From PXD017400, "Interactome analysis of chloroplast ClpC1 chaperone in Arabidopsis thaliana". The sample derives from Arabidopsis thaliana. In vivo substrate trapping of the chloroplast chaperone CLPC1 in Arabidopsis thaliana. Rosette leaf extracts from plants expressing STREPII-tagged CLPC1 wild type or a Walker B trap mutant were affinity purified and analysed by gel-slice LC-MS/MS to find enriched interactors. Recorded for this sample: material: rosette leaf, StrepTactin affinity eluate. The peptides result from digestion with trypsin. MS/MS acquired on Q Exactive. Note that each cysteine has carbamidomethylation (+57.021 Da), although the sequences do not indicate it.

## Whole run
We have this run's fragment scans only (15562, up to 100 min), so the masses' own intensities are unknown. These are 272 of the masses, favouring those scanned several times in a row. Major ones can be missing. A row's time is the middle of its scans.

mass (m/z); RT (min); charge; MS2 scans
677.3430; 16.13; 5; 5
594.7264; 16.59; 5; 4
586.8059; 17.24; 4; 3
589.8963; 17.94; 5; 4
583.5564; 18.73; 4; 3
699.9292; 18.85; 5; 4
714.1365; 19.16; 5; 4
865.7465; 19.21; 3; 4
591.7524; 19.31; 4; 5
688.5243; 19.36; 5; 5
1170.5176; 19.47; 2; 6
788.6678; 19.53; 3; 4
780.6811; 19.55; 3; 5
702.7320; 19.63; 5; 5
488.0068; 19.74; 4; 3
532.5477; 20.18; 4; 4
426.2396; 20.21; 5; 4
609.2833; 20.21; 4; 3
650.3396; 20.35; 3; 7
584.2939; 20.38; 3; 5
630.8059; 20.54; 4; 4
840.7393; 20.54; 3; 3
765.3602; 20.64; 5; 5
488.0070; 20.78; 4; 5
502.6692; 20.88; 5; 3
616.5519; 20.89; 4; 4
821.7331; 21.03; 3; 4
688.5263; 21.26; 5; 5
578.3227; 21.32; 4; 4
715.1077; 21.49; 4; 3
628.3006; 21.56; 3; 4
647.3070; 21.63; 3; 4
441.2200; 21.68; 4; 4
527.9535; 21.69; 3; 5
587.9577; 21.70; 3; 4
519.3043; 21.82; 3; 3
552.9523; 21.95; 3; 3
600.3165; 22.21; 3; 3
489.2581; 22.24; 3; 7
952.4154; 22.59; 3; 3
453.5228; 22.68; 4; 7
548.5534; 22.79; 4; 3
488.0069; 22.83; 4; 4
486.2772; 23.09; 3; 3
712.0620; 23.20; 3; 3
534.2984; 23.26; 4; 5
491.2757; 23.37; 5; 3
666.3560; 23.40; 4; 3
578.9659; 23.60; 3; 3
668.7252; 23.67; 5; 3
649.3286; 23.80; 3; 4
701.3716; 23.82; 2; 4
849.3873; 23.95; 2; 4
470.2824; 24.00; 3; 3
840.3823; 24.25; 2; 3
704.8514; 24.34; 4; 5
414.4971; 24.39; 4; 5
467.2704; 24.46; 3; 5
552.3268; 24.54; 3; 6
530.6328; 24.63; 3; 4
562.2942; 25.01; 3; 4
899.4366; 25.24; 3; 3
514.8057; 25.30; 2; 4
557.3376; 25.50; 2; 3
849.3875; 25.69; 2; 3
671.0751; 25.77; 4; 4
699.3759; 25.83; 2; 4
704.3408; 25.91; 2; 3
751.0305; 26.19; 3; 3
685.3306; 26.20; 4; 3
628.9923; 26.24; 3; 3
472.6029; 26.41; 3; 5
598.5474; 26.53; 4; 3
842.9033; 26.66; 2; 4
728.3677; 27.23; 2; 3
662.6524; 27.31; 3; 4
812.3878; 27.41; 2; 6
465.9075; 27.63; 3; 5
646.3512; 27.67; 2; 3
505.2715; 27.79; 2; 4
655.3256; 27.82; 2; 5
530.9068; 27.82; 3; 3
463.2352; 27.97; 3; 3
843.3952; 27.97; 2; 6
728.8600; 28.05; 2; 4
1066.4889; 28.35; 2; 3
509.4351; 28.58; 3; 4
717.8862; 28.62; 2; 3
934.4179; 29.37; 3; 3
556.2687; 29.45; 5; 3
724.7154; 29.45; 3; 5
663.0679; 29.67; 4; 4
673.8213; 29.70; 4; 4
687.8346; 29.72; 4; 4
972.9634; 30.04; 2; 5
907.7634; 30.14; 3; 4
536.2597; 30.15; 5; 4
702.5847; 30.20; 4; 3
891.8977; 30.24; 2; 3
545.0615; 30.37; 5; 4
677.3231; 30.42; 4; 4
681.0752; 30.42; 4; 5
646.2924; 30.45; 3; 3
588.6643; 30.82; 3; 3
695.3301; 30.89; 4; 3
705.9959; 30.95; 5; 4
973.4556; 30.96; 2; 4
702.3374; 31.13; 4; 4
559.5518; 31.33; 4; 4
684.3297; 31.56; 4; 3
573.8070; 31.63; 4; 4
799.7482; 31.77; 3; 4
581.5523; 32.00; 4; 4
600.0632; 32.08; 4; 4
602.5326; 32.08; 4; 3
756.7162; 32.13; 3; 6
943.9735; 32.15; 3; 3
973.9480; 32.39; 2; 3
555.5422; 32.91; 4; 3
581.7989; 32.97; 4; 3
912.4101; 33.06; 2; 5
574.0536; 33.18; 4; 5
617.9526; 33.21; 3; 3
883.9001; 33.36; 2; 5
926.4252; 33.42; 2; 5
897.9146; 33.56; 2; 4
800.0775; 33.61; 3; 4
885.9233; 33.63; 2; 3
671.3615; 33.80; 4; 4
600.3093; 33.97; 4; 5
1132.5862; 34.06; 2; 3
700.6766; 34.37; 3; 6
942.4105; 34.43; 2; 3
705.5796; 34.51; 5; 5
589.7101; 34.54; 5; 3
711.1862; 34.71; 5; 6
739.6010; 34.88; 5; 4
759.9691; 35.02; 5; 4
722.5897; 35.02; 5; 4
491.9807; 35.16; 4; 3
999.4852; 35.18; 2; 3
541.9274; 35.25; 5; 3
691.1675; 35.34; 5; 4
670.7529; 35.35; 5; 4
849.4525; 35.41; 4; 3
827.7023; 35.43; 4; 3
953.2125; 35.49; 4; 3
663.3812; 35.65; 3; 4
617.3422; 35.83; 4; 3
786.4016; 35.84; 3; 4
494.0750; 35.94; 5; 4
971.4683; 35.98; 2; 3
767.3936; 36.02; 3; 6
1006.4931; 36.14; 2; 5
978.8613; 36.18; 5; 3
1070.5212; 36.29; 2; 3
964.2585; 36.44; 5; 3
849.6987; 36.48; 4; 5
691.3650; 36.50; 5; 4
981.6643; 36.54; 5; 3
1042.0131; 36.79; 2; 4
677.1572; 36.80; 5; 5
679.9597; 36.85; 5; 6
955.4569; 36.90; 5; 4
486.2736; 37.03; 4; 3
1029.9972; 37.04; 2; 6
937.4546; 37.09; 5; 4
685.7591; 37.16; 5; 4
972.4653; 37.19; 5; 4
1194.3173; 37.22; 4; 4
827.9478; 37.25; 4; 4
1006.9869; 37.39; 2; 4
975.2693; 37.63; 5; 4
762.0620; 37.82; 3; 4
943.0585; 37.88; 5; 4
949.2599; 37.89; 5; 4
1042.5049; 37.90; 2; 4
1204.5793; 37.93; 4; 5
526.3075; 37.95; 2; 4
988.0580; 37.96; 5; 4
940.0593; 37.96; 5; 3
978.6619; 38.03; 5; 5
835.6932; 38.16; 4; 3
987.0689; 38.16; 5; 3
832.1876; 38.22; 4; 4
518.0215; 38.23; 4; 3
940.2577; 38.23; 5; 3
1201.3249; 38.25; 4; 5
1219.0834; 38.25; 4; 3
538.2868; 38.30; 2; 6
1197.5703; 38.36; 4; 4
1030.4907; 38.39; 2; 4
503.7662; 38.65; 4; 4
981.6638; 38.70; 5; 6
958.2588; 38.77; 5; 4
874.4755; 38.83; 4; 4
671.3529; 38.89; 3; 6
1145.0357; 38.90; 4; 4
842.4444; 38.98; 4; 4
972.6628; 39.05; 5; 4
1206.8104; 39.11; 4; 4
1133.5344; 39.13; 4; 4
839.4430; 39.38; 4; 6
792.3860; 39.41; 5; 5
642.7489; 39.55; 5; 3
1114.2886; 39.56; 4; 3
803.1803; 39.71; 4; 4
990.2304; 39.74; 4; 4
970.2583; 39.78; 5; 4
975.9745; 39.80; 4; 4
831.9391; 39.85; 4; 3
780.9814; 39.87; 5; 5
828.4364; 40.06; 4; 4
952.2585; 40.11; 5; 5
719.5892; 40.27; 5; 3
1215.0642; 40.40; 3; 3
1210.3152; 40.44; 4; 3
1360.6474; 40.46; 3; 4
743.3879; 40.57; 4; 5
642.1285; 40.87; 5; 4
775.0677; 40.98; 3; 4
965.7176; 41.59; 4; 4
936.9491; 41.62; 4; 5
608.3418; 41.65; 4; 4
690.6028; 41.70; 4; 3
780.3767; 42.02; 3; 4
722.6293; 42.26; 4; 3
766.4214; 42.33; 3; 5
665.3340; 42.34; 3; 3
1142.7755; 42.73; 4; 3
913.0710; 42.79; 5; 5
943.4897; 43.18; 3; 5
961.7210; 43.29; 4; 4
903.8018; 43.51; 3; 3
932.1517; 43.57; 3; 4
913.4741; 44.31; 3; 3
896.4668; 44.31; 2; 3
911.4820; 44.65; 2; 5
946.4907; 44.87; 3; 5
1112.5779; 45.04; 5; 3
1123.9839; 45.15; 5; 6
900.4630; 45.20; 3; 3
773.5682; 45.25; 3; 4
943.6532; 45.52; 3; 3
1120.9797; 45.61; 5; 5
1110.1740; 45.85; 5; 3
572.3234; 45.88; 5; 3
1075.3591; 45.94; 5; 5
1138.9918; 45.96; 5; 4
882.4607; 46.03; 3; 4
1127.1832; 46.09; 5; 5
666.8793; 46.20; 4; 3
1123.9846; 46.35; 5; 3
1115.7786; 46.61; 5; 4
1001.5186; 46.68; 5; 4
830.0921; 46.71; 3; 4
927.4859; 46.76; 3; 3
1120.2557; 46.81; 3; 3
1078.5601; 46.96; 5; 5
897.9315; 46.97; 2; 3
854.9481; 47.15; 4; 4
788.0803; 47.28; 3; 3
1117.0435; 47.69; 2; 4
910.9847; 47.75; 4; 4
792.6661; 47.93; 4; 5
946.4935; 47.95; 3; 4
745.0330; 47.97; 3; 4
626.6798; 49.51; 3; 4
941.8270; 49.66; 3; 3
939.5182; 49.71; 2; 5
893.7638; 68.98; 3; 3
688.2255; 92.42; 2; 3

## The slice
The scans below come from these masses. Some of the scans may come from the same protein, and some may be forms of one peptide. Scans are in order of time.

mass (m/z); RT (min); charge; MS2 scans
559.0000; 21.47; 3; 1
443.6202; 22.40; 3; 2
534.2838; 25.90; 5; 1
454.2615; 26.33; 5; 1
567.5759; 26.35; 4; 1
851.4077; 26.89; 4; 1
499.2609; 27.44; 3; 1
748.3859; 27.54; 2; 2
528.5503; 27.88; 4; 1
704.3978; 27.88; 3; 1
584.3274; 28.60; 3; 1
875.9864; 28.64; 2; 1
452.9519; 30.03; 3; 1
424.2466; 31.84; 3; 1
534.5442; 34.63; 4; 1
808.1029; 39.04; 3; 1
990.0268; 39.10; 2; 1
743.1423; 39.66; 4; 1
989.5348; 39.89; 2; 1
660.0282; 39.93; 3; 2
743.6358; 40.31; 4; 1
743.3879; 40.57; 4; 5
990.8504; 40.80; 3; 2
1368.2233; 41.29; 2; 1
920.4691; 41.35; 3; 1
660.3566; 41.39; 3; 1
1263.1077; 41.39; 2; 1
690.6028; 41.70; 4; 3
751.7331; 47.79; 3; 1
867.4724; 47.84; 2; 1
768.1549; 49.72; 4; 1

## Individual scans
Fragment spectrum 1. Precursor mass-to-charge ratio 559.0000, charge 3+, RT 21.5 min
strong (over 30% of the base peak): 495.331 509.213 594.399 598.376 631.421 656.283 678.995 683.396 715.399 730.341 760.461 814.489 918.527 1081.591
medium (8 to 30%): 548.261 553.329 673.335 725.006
Top hit: KGPLVVYGTEGSKIVK
Reliability: high, 90%
Assignments: [(495.331, "b5"), (553.329, "p-NH3+++"), (594.399, "b6"), (631.421, "y6"), (715.399, "b14++"), (760.461, "y7"), (814.489, "b8"), (918.527, "y9"), (1081.591, "y10")]

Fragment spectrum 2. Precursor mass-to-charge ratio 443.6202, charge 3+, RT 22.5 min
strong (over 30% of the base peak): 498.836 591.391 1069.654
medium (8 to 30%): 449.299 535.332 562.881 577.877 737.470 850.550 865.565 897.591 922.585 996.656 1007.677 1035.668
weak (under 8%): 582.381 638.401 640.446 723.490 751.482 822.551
Top hit: FGKVTRPILGIK
Reliability: very high, 99%
Assignments: [(449.299, "y8++"), (498.836, "y9++"), (535.332, "b10++"), (562.881, "y10++"), (582.381, "y11-H2O++"), (591.391, "y11++"), (640.446, "y6"), (897.591, "y8"), (996.656, "y9"), (1069.654, "b10")]

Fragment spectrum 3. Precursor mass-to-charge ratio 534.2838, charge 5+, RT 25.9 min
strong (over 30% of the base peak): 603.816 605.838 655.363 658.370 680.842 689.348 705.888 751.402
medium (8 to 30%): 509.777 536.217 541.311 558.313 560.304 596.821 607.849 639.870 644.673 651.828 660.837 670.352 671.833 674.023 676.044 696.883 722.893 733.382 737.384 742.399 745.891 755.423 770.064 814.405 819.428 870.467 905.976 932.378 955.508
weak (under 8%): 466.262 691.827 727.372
Top hit: ILDQCKVGDEVTVEVLRGDHKEK
Reliability: high, 90%
Assignments: [(541.311, "y4"), (596.821, "y10-H2O++"), (605.838, "y10++"), (655.363, "y11++"), (696.883, "y12-H2O++"), (705.888, "y12++"), (733.382, "y19+++"), (755.423, "y13++"), (814.405, "y21+++"), (905.976, "y16++"), (955.508, "y17++")]

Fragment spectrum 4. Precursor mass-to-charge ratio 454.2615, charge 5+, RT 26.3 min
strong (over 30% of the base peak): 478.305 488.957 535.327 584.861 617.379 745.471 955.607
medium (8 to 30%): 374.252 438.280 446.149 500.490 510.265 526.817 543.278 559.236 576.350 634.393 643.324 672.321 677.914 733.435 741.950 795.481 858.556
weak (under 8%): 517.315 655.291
Top hit: IINSDEIQSVVNPIKKDAKR
Reliability: very high, 99%
Assignments: [(374.252, "y3"), (446.149, "internal-NSDE"), (478.305, "y8++"), (526.817, "y9-NH3++"), (535.327, "y9++"), (543.278, "b5"), (576.350, "y10-NH3++"), (584.861, "y10++"), (617.379, "y5"), (634.393, "y11++"), (655.291, "b6-NH3"), (672.321, "b6"), (677.914, "y12++"), (733.435, "y13-NH3++"), (741.950, "y13++"), (745.471, "y6"), (858.556, "y7"), (955.607, "y8")]

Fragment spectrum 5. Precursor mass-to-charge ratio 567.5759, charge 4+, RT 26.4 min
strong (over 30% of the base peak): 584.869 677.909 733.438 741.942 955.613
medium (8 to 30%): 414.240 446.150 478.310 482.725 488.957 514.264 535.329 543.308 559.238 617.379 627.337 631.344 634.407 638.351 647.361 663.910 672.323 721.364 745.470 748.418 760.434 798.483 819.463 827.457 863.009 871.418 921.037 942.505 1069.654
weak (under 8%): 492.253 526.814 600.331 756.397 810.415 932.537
The same neutral mass as scan 4, in a different charge state and at about the same time. Shared peaks include scan 4's y6, y8, y8++, y9++, y10++, y11++, y12++ and y13++.
Top hit: IINSDEIQSVVNPIKKDAKR
Reliability: very high, 99%
Assignments: [(414.240, "internal-QSVV"), (478.310, "y8++"), (526.814, "y9-NH3++"), (535.329, "y9++"), (584.869, "y10++"), (617.379, "y5"), (634.407, "y11++"), (672.323, "b6"), (677.909, "y12++"), (733.438, "y13-NH3++"), (741.942, "y13++"), (745.470, "y6"), (798.483, "y14++"), (863.009, "y15++"), (955.613, "y8"), (1069.654, "y9")]

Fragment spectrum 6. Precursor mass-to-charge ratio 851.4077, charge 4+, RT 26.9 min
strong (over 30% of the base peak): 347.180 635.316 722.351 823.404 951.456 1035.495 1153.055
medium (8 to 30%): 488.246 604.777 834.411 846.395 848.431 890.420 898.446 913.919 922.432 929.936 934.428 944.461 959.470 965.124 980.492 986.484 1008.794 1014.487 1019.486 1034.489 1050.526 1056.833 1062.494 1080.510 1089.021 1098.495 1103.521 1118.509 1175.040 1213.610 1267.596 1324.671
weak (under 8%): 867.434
Top hit: FAQYTGANAIAGRHTPGTFTNQM[+15.9949]QTSFSEPR
Reliability: high, 90%
Assignments: [(488.246, "y4"), (604.777, "y10-H2O++"), (635.316, "y5"), (722.351, "y6"), (823.404, "y7"), (848.431, "b17-H2O++"), (890.420, "y16-CH4SO++"), (913.919, "y16-NH3++"), (922.432, "y16++"), (934.428, "y8-NH3"), (951.456, "y8"), (965.124, "y27+++"), (1019.486, "y28+++"), (1034.489, "y9-CH4SO"), (1080.510, "b21-NH3++"), (1089.021, "b21++"), (1098.495, "y9"), (1153.055, "b22++"), (1175.040, "y21-NH3++")]

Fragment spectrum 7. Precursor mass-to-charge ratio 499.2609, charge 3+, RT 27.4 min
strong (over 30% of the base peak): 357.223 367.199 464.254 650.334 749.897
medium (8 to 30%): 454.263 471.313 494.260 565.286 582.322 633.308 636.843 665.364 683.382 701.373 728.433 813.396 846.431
Top hit: KDLPQTYWPYGK
Reliability: very high, 99%
Assignments: [(367.199, "y3"), (454.263, "b4"), (464.254, "y4"), (565.286, "b9++"), (582.322, "b5"), (633.308, "y5-NH3"), (650.334, "y5"), (665.364, "b6-H2O"), (683.382, "b6"), (813.396, "y6"), (846.431, "b7")]

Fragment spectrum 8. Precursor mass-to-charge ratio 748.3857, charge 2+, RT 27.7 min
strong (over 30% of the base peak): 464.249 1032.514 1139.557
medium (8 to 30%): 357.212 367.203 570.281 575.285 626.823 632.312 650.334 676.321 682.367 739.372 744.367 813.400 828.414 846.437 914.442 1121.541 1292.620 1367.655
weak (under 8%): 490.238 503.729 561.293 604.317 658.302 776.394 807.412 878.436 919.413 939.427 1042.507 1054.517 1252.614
The same neutral mass as scan 7, at another charge and at about the same time. The peaks in common include scan 7's b7, y3, y4, y5 and y6.
Top hit: KDLPQTYWPYGK
Reliability: very high, 99%
Assignments: [(357.212, "b3"), (367.203, "y3"), (464.249, "y4"), (570.281, "y9++"), (626.823, "y10++"), (650.334, "y5"), (739.372, "p-H2O++"), (813.400, "y6"), (828.414, "b7-H2O"), (846.437, "b7"), (914.442, "y7"), (1032.514, "b8"), (1042.507, "y8"), (1121.541, "y9-H2O"), (1139.557, "y9"), (1252.614, "y10"), (1292.620, "b10"), (1367.655, "y11")]

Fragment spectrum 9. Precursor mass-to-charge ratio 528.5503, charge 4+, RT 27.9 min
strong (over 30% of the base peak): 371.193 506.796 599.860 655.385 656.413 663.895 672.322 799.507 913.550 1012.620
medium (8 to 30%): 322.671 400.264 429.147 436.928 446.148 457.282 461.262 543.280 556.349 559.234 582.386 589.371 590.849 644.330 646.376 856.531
Compared with scan 4, the neutral mass is about 156.10 Da lighter. The peaks in common include scan 4's b5 and b6. Moved by the same mass, divided by the ion's charge: that scan's y6 to 589.371 (y5 here), y8 to 799.507 (y7 here), y9++ to 457.282 (y8++ here), y11++ to 556.349 (y10++ here), y12++ to 599.860 (y11++ here).
Top hit: IINSDEIQSVVNPIKKDAK
Reliability: very high, 99%
Assignments: [(371.193, "internal-EIQ"), (457.282, "y8++"), (543.280, "b5"), (556.349, "y10++"), (589.371, "y5"), (599.860, "y11++"), (644.330, "a6"), (655.385, "y12-NH3++"), (663.895, "y12++"), (672.322, "b6"), (799.507, "y7"), (913.550, "y8"), (1012.620, "y9")]

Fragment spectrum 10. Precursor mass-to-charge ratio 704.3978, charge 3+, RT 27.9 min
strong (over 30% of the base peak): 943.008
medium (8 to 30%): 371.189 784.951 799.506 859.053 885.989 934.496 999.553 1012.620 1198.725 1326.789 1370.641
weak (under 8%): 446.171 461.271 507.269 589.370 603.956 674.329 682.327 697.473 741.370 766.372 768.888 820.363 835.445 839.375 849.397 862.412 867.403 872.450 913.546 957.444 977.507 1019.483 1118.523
The same neutral mass as scan 9, in a different charge state and at about the same time. The peaks in common include that scan's y5, y7, y8 and y9.
Top hit: IINSDEIQSVVNPIKKDAK
Reliability: very high, 99%
Assignments: [(461.271, "y4"), (589.370, "y5"), (784.951, "y14++"), (799.506, "y7"), (885.989, "y16++"), (913.546, "y8"), (934.496, "y17-NH3++"), (943.008, "y17++"), (999.553, "y18++"), (1012.620, "y9"), (1198.725, "y11"), (1326.789, "y12")]

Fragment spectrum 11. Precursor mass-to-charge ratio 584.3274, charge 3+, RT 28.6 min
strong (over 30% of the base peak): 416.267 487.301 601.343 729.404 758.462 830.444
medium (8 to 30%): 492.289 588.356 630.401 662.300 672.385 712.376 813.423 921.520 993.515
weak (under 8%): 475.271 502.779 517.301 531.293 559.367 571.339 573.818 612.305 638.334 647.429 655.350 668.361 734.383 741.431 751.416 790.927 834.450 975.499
Top hit: AVLKFAQYTGANAIAGR
Reliability: very high, 99%
Assignments: [(416.267, "y4"), (475.271, "internal-KFAQ"), (487.301, "y5"), (502.779, "b9-H2O++"), (531.293, "b10-H2O++"), (559.367, "b5"), (601.343, "y6"), (630.401, "b6"), (655.350, "y7-NH3"), (668.361, "b13++"), (672.385, "y7"), (712.376, "y8-NH3"), (729.404, "y8"), (734.383, "y14++"), (741.431, "b7-NH3"), (751.416, "b15-H2O++"), (758.462, "b7"), (790.927, "y15++"), (813.423, "y9-NH3"), (830.444, "y9"), (921.520, "b8"), (975.499, "y10-H2O"), (993.515, "y10")]

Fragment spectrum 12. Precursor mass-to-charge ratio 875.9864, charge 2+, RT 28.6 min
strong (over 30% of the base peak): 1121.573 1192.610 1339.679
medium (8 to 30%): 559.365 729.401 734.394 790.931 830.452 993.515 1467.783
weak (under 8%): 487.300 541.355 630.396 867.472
Same neutral mass as scan 11, in a different charge state and at about the same time. The peaks in common include scan 11's b5, b6, y5, y8, y9, y10, y14++ and y15++.
Top hit: AVLKFAQYTGANAIAGR
Reliability: very high, 99%
Assignments: [(487.300, "y5"), (541.355, "b5-H2O"), (559.365, "b5"), (630.396, "b6"), (729.401, "y8"), (734.394, "y14++"), (790.931, "y15++"), (830.452, "y9"), (867.472, "p-NH3++"), (993.515, "y10"), (1121.573, "y11"), (1192.610, "y12"), (1339.679, "y13"), (1467.783, "y14")]

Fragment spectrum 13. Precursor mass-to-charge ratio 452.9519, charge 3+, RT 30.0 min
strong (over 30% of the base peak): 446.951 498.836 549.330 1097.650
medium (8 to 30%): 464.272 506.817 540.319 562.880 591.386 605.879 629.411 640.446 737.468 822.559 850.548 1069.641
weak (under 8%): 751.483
Relative to scan 2, the neutral mass is about 28.00 Da heavier. Recurring here: that scan's y6, y9++, y10++ and y11++. Shifted by that mass, divided by the ion's charge: scan 2's b10 to 1097.650, b10++ to 549.330.
Top hit: [+27.9949]-FGKVTRPILGIK
Reliability: high, 85%
Alternatives: none of these (very low, 15%)
Assignments: [(446.951, "p-H2O+++"), (464.272, "b8++"), (498.836, "y9++"), (540.319, "b10-H2O++"), (549.330, "b10++"), (562.880, "y10++"), (591.386, "y11++"), (605.879, "b11++"), (640.446, "y6"), (1097.650, "b10")]

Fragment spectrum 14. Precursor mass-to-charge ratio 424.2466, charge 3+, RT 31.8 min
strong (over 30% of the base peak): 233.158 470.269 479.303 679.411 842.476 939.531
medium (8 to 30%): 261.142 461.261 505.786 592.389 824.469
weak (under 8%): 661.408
Top hit: LFAPYSIFKGK
Reliability: very high, 99%
Assignments: [(461.261, "y8-H2O++"), (470.269, "y8++"), (479.303, "y4"), (505.786, "y9++"), (592.389, "y5"), (661.408, "y6-H2O"), (679.411, "y6"), (824.469, "y7-H2O"), (842.476, "y7"), (939.531, "y8")]

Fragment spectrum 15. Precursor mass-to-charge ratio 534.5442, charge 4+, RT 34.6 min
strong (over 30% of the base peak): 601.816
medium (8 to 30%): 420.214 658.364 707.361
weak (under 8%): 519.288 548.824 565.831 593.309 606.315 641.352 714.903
Top hit: RDGYGRLVLGDIITSVN[+0.9840]GTK
Reliability: high, 85%
Alternatives: none of these (very low, 15%)
Assignments: [(420.214, "y4"), (519.288, "y5"), (593.309, "b11-NH3++"), (601.816, "b11++"), (606.315, "y6"), (658.364, "b12++"), (707.361, "y7"), (714.903, "b13++")]

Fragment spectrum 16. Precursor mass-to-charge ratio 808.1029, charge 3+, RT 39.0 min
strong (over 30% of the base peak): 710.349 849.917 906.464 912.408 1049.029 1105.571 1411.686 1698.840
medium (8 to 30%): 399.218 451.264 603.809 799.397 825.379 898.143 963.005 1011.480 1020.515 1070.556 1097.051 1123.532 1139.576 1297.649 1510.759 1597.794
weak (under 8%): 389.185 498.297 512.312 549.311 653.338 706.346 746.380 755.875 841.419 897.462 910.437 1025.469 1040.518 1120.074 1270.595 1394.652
Top hit: LVLGDIITSVNGTKVSN[+0.9840]GSDLYR
Reliability: very high, 99%
Assignments: [(451.264, "y3"), (498.297, "b5"), (653.338, "y5"), (706.346, "y13++"), (710.349, "y6"), (755.875, "y14++"), (799.397, "y15++"), (825.379, "y7"), (841.419, "y16-NH3++"), (849.917, "y16++"), (897.462, "y17-H2O++"), (906.464, "y17++"), (912.408, "y8"), (963.005, "y18++"), (1011.480, "y9"), (1020.515, "y19++"), (1040.518, "y20-NH3++"), (1049.029, "y20++"), (1097.051, "y21-NH3++"), (1105.571, "y21++"), (1139.576, "y10"), (1297.649, "y12"), (1394.652, "y13-NH3"), (1411.686, "y13"), (1510.759, "y14"), (1597.794, "y15"), (1698.840, "y16")]

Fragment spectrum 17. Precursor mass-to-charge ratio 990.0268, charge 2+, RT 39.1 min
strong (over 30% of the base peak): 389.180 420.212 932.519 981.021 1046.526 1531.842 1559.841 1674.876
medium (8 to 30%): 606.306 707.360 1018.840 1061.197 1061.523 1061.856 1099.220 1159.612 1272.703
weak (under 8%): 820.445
Compared with scan 15, this peptide measures about 156.11 Da lighter. Recurring here: scan 15's y4, y6 and y7.
Top hit: DGYGRLVLGDIITSVN[+0.9840]GTK
Reliability: high, 90%
Assignments: [(420.212, "y4"), (606.306, "y6"), (707.360, "y7"), (820.445, "y8"), (932.519, "y18++"), (981.021, "p-H2O++"), (1046.526, "b10"), (1159.612, "b11"), (1272.703, "b12"), (1559.841, "b15"), (1674.876, "b16")]

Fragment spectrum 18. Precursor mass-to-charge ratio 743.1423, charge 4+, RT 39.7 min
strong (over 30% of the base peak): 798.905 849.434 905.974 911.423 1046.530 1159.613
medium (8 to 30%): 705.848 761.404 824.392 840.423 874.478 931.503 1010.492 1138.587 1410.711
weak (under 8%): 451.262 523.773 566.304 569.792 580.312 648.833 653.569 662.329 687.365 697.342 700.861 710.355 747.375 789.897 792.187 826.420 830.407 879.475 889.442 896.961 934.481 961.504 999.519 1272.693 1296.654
Compared with scan 17, the neutral mass is about 990.50 Da heavier. Shared peaks include that scan's b10, b11 and b12. Shifted by that mass: scan 17's y4 to 1410.711 (y13 here).
Top hit: DGYGRLVLGDIITSVNGTKVSNGSDLYR
Reliability: very high, 99%
Assignments: [(451.262, "y3"), (523.773, "b10++"), (566.304, "y4"), (569.792, "y10++"), (580.312, "b11++"), (648.833, "y12++"), (662.329, "b6"), (687.365, "b13++"), (697.342, "y13-NH3++"), (705.848, "y13++"), (710.355, "y6"), (761.404, "b7"), (789.897, "y15-H2O++"), (798.905, "y15++"), (824.392, "y7"), (840.423, "b25+++"), (849.434, "y16++"), (874.478, "b8"), (896.961, "y17-H2O++"), (905.974, "y17++"), (911.423, "y8"), (931.503, "b9"), (1010.492, "y9"), (1046.530, "b10"), (1138.587, "y10"), (1159.613, "b11"), (1272.693, "b12"), (1296.654, "y12"), (1410.711, "y13")]

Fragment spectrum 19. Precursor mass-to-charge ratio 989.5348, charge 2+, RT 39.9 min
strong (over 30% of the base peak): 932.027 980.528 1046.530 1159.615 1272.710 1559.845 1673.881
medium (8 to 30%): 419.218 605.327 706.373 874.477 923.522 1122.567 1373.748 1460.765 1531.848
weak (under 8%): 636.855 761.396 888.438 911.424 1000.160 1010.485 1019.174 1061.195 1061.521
Against scan 17, the neutral mass is about 0.98 Da lighter. The peaks in common include that scan's b10, b11, b12 and b15. Moved by the same mass, divided by the ion's charge: scan 17's b16 to 1673.881, y4 to 419.218, y6 to 605.327, y7 to 706.373, y18++ to 932.027.
Top hit: DGYGRLVLGDIITSVNGTK
Reliability: very high, 99%
Assignments: [(419.218, "y4"), (605.327, "y6"), (636.855, "b12++"), (706.373, "y7"), (761.396, "b7"), (874.477, "b8"), (923.522, "y18-NH3++"), (932.027, "y18++"), (980.528, "p-H2O++"), (1046.530, "b10"), (1159.615, "b11"), (1272.710, "b12"), (1373.748, "b13"), (1460.765, "b14"), (1531.848, "a15"), (1559.845, "b15"), (1673.881, "b16")]

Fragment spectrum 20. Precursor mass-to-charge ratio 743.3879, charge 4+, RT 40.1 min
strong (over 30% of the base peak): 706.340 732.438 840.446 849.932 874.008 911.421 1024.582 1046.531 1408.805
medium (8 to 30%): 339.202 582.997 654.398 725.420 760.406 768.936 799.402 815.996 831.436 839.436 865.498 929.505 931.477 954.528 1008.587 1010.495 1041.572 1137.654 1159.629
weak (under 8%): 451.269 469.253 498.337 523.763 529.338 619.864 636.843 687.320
Compared with scan 18, this peptide measures about 0.98 Da heavier. Shared peaks include scan 18's b10, b10++, b11, y3, y8 and y9. Moved by the same mass, divided by the ion's charge: scan 18's y13++ to 706.340, y15++ to 799.402, y16++ to 849.932.
Top hit: DGYGRLVLGDIITSVN[+0.9840]GTKVSNGSDLYR
Reliability: high, 85%
Alternatives: none of these (very low, 15%)
Assignments: [(451.269, "y3"), (523.763, "b10++"), (636.843, "b12++"), (706.340, "y13++"), (799.402, "y15++"), (849.932, "y16++"), (911.421, "y8"), (1010.495, "y9"), (1046.531, "b10"), (1159.629, "b11")]

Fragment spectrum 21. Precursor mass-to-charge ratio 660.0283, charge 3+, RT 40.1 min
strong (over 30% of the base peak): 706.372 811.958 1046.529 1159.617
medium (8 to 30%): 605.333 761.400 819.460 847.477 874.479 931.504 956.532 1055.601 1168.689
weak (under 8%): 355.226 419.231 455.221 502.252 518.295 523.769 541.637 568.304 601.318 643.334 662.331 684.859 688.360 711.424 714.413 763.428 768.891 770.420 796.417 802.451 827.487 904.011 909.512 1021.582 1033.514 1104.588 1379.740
Same neutral mass as scan 19, at another charge and at about the same time. Recurring here: that scan's b7, b8, b10, b11, y6 and y7.
Top hit: DGYGRLVLGDIITSVNGTK
Reliability: very high, 99%
Assignments: [(419.231, "y4"), (518.295, "y5"), (523.769, "b10++"), (605.333, "y6"), (662.331, "b6"), (688.360, "y7-H2O"), (706.372, "y7"), (761.400, "b7"), (819.460, "y8"), (874.479, "b8"), (931.504, "b9"), (1046.529, "b10"), (1104.588, "y11"), (1159.617, "b11")]

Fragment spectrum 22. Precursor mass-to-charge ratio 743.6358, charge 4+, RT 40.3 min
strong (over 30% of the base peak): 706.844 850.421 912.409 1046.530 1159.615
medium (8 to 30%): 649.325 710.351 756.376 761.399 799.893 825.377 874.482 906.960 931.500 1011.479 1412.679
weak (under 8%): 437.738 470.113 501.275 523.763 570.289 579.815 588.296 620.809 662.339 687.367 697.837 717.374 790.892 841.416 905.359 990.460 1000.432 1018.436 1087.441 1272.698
Top hit: DGYGRLVLGDIITSVNGTKVSN[+0.9840]GSDLYR at M+1
Reliability: high, 90%
Assignments: [(437.738, "b8++"), (523.763, "b10++"), (570.289, "y10++"), (620.809, "y11++"), (649.325, "y12++"), (697.837, "y13-NH3++"), (710.351, "y6"), (761.399, "b7"), (790.892, "y15-NH3++"), (825.377, "y7"), (841.416, "y16-NH3++"), (874.482, "b8"), (912.409, "y8"), (931.500, "b9"), (1011.479, "y9"), (1046.530, "b10"), (1159.615, "b11"), (1272.698, "b12")]

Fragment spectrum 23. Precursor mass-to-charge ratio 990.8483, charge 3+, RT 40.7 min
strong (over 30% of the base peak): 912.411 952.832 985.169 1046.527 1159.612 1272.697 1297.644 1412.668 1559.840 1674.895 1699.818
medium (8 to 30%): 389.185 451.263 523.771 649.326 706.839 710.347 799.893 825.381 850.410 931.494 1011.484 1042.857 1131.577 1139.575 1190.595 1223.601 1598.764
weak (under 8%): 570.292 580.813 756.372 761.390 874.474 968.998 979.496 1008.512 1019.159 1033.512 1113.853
Same neutral mass as scan 20, in a different charge state. A modification may sit on another residue here, which would move the fragments between the two sites. Shared peaks include scan 20's b10, b10++, b11 and y3.
Top hit: DGYGRLVLGDIITSVNGTKVSN[+0.9840]GSDLYR
Reliability: very high, 98%
Assignments: [(451.263, "y3"), (523.771, "b10++"), (570.292, "y10++"), (649.326, "y12++"), (710.347, "y6"), (761.390, "b7"), (825.381, "y7"), (874.474, "b8"), (912.411, "y8"), (931.494, "b9"), (985.169, "p-NH3+++"), (1011.484, "y9"), (1046.527, "b10"), (1139.575, "y10"), (1159.612, "b11"), (1223.601, "y11-NH3"), (1272.697, "b12"), (1297.644, "y12"), (1559.840, "b15")]

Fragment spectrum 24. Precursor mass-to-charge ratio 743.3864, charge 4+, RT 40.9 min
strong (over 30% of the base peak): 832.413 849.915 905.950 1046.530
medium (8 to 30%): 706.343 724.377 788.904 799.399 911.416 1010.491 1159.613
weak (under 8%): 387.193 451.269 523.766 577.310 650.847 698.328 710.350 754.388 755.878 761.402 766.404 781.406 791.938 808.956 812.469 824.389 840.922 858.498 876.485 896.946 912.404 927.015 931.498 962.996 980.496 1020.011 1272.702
The same precursor as scan 20. Shared peaks include scan 20's b10++, b11, y3, y8, y9, y13++, y15++ and y16++.
Top hit: DGYGRLVLGDIITSVN[+0.9840]GTKVSNGSDLYR
Reliability: high, 85%
Alternatives: none of these (very low, 15%)
Assignments: [(451.269, "y3"), (523.766, "b10++"), (706.343, "y13++"), (710.350, "y6"), (754.388, "b22+++"), (755.878, "y14++"), (761.402, "b7"), (799.399, "y15++"), (824.389, "y7"), (840.922, "y16-H2O++"), (849.915, "y16++"), (911.416, "y8"), (931.498, "b9"), (962.996, "y18++"), (1010.491, "y9"), (1046.530, "b10"), (1159.613, "b11"), (1272.702, "b12")]

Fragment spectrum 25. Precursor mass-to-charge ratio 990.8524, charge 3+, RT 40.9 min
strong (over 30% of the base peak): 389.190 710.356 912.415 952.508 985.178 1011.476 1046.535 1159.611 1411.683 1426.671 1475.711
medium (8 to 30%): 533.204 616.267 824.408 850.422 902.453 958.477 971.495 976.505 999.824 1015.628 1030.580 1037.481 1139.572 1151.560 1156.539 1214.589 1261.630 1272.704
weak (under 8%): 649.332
Same precursor as scan 23 and at about the same time. Recurring here: that scan's b10, b11, b12, y6, y8, y9, y10 and y12++.
Top hit: DGYGRLVLGDIITSVNGTKVSN[+0.9840]GSDLYR
Reliability: high, 85%
Alternatives: none of these (very low, 15%)
Assignments: [(649.332, "y12++"), (710.356, "y6"), (912.415, "y8"), (952.508, "y27+++"), (985.178, "p-NH3+++"), (1011.476, "y9"), (1046.535, "b10"), (1139.572, "y10"), (1159.611, "b11"), (1272.704, "b12"), (1411.683, "y13")]

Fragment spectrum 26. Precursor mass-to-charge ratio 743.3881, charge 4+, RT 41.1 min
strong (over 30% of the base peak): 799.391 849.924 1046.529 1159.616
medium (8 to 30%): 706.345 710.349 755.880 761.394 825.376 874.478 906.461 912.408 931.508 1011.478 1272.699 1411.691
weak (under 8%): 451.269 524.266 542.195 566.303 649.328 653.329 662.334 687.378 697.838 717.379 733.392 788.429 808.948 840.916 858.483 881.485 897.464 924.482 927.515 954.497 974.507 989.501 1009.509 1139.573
Same neutral mass as scan 23, at another charge and at about the same time. Shared peaks include scan 23's b12, y3, y6, y7, y8, y9, y10 and y12++.
Top hit: DGYGRLVLGDIITSVNGTKVSN[+0.9840]GSDLYR
Reliability: very high, 99%
Assignments: [(451.269, "y3"), (649.328, "y12++"), (653.329, "y5"), (662.334, "b6"), (687.378, "b13++"), (697.838, "y13-NH3++"), (706.345, "y13++"), (710.349, "y6"), (755.880, "y14++"), (761.394, "b7"), (799.391, "y15++"), (825.376, "y7"), (840.916, "y16-H2O++"), (849.924, "y16++"), (874.478, "b8"), (897.464, "y17-H2O++"), (906.461, "y17++"), (912.408, "y8"), (931.508, "b9"), (954.497, "y18-NH3++"), (1011.478, "y9"), (1046.529, "b10"), (1139.573, "y10"), (1159.616, "b11"), (1272.699, "b12"), (1411.691, "y13")]

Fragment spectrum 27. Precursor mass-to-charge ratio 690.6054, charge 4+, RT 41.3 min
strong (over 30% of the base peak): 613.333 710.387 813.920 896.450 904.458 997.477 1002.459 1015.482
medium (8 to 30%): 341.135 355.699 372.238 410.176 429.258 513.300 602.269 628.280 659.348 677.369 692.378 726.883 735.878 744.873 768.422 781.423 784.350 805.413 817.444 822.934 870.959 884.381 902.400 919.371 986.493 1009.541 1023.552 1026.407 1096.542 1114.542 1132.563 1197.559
Top hit: no peptide assigned

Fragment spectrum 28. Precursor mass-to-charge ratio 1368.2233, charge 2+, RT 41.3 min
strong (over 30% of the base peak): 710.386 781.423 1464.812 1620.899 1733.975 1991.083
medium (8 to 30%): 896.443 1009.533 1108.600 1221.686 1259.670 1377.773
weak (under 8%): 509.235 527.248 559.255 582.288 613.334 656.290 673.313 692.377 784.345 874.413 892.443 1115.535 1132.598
Top hit: FAPDQSVEQLGVSGVLVLDAPPSGPAGK
Reliability: high, 90%
Assignments: [(527.248, "internal-PDQSV"), (559.255, "b5"), (613.334, "y7"), (656.290, "internal-PDQSVE"), (692.377, "y8-H2O"), (710.386, "y8"), (781.423, "y9"), (896.443, "y10"), (1009.533, "y11"), (1108.600, "y12"), (1115.535, "b10"), (1221.686, "y13"), (1377.773, "y15"), (1464.812, "y16"), (1620.899, "y18"), (1733.975, "y19"), (1991.083, "y21")]

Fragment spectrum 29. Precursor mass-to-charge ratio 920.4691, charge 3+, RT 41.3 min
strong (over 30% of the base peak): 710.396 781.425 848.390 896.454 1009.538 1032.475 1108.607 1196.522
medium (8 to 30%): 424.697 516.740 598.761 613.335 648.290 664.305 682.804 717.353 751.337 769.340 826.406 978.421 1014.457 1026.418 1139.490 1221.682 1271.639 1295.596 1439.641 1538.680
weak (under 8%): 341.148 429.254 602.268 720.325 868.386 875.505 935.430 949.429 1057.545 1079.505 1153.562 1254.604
Top hit: FAPDQSVEQLGVSGVLVLDAPPSGPAGK, carrying an aluminium ion in place of three protons (+23.958 Da) at an undetermined site
Reliability: low, 40%
Alternatives: none of these (low, 60%)
Assignments: [(341.148, "internal-PDQ"), (429.254, "y5"), (613.335, "y7"), (710.396, "y8"), (781.425, "y9"), (896.454, "y10"), (1009.538, "y11"), (1026.418, "b9"), (1108.607, "y12"), (1139.490, "b10"), (1196.522, "b11"), (1221.682, "y13"), (1295.596, "b12"), (1439.641, "b14")]

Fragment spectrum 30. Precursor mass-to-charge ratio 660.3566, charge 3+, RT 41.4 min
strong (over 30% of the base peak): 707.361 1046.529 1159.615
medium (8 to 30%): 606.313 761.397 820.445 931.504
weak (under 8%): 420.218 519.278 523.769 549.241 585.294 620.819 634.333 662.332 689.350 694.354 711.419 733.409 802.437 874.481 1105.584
Same neutral mass as scan 17, at another charge, but 2 min later. Recurring here: scan 17's b10, b11, y6, y7 and y8.
Top hit: DGYGRLVLGDIITSVN[+0.9840]GTK
Reliability: high, 95%
Assignments: [(519.278, "y5"), (523.769, "b10++"), (549.241, "b5"), (606.313, "y6"), (634.333, "a6"), (662.332, "b6"), (689.350, "y7-H2O"), (707.361, "y7"), (761.397, "b7"), (802.437, "y8-H2O"), (820.445, "y8"), (874.481, "b8"), (931.504, "b9"), (1046.529, "b10"), (1105.584, "y11"), (1159.615, "b11")]

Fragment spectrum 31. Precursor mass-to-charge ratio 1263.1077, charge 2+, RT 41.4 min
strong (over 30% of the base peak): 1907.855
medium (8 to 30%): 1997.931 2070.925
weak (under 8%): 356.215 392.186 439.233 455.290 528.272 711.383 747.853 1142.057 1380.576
Top hit: ELIVYPTGETMREYWEPNNLA
Reliability: high, 90%
Assignments: [(356.215, "b3"), (439.233, "internal-PNNL"), (455.290, "b4"), (528.272, "y5"), (1142.057, "y19++"), (1907.855, "y16"), (1997.931, "b16"), (2070.925, "y17")]

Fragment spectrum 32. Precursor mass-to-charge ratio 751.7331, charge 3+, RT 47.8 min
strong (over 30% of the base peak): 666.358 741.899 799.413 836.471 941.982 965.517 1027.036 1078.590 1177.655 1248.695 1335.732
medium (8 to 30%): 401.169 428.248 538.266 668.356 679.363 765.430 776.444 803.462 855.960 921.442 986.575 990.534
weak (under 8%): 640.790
Top hit: SLGLGDLDFSAVIEAVKFSRE
Reliability: very high, 99%
Assignments: [(401.169, "internal-GDLD"), (428.248, "b5"), (538.266, "y4"), (666.358, "y5"), (668.356, "y12++"), (741.899, "y13++"), (765.430, "y6"), (799.413, "y14++"), (836.471, "y7"), (855.960, "y15++"), (941.982, "y17++"), (965.517, "y8"), (1027.036, "y19++"), (1078.590, "y9"), (1177.655, "y10"), (1248.695, "y11"), (1335.732, "y12")]

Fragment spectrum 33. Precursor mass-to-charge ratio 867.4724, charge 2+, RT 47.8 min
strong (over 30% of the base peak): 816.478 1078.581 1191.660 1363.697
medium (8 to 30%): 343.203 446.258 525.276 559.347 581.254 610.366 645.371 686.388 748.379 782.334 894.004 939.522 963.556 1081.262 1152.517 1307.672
Top hit: SLGLGDLDFSAVIEAVK
Reliability: high, 90%
Assignments: [(446.258, "y4"), (525.276, "b6-H2O"), (559.347, "y5"), (816.478, "y8"), (963.556, "y9"), (1078.581, "y10"), (1191.660, "y11"), (1363.697, "y13")]

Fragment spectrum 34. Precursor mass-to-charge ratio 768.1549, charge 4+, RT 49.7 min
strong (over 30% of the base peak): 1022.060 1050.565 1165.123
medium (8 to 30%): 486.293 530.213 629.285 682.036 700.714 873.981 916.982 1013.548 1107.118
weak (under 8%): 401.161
Top hit: N[+0.9840]GVEEVLDLGPLSDFEKEGLEALKPELK
Reliability: high, 85%
Alternatives: none of these (very low, 15%)
Assignments: [(401.161, "b4"), (486.293, "y4"), (530.213, "b5"), (629.285, "b6"), (700.714, "y19+++"), (916.982, "y16++"), (1013.548, "y18-NH3++"), (1022.060, "y18++"), (1050.565, "y19++"), (1107.118, "y20++")]

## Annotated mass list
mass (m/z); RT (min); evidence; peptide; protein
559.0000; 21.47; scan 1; KGPLVVYGTEGSKIVK; RPL4A
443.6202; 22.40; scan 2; FGKVTRPILGIK; DEGP1
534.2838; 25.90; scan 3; ILDQCKVGDEVTVEVLRGDHKEK; DEGP1
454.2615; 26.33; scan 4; IINSDEIQSVVNPIKKDAKR; RPL4A
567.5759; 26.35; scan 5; IINSDEIQSVVNPIKKDAKR; RPL4A
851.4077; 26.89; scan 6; FAQYTGANAIAGRHTPGTFTNQM[+15.9949]QTSFSEPR; RPSaA
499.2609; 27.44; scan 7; KDLPQTYWPYGK; ESM1
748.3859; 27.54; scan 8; KDLPQTYWPYGK; ESM1
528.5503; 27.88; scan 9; IINSDEIQSVVNPIKKDAK; RPL4A
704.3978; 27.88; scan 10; IINSDEIQSVVNPIKKDAK; RPL4A
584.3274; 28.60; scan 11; AVLKFAQYTGANAIAGR; RPSaA
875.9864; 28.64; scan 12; AVLKFAQYTGANAIAGR; RPSaA
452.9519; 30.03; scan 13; [+27.9949]-FGKVTRPILGIK; DEGP1
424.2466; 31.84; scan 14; LFAPYSIFKGK; WHY2
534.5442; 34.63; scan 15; RDGYGRLVLGDIITSVN[+0.9840]GTK; DEGP1
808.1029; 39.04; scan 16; LVLGDIITSVNGTKVSN[+0.9840]GSDLYR; DEGP1
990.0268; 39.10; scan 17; DGYGRLVLGDIITSVN[+0.9840]GTK; DEGP1
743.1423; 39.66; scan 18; DGYGRLVLGDIITSVNGTKVSNGSDLYR; DEGP1
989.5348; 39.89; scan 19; DGYGRLVLGDIITSVNGTK; DEGP1
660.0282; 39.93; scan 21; DGYGRLVLGDIITSVNGTK; DEGP1
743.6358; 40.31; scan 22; DGYGRLVLGDIITSVNGTKVSN[+0.9840]GSDLYR at M+1; DEGP1
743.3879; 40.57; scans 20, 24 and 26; DGYGRLVLGDIITSVNGTKVSN[+0.9840]GSDLYR; DEGP1
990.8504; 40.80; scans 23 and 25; DGYGRLVLGDIITSVNGTKVSN[+0.9840]GSDLYR; DEGP1
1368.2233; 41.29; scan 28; FAPDQSVEQLGVSGVLVLDAPPSGPAGK; DEGP1
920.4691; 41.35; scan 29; FAPDQSVEQLGVSGVLVLDAPPSGPAGK with an aluminium ion in place of three protons (+23.958 Da); the site is not settled (only a guess); DEGP1, if the peptide is right
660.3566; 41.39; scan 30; DGYGRLVLGDIITSVN[+0.9840]GTK; DEGP1
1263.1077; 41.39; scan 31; ELIVYPTGETMREYWEPNNLA; ESM1
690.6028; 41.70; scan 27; unlabelled; -
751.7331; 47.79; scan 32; SLGLGDLDFSAVIEAVKFSRE; GLYR1
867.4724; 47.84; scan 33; SLGLGDLDFSAVIEAVK; GLYR1
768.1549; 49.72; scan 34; N[+0.9840]GVEEVLDLGPLSDFEKEGLEALKPELK; At1g53240

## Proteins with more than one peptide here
- Scans 1, 4, 5, 9 and 10: 3 peptides of Large ribosomal subunit protein uL4z (RPL4A, Q9SF40). These scans cover residues 210-225 and 298-317 of its 406 residues.
- Scans 2, 3, 13, 15, 16, 17, 18, 19, 20, 21, 22, 23, 24, 25, 26, 28 and 30: 7 peptides of Protease Do-like 1, chloroplastic (DEGP1, O22609). These scans cover residues 329-368 and 376-427 of its 439 residues. Scan 29 may belong here too.
- Scans 6, 11 and 12: 2 peptides of Small ribosomal subunit protein uS2z (RPSaA, Q08682). These scans cover residues 90-124 of its 298 residues.
- Scans 7, 8 and 31: 2 peptides of GDSL esterase/lipase ESM1 (ESM1, Q9LJG3). These scans cover residues 57-68 and 355-375 of its 392 residues.
- Scans 32 and 33: 2 peptides of Glyoxylate/succinic semialdehyde reductase 1 (GLYR1, Q9LSV0). These scans cover residues 269-289 of its 289 residues.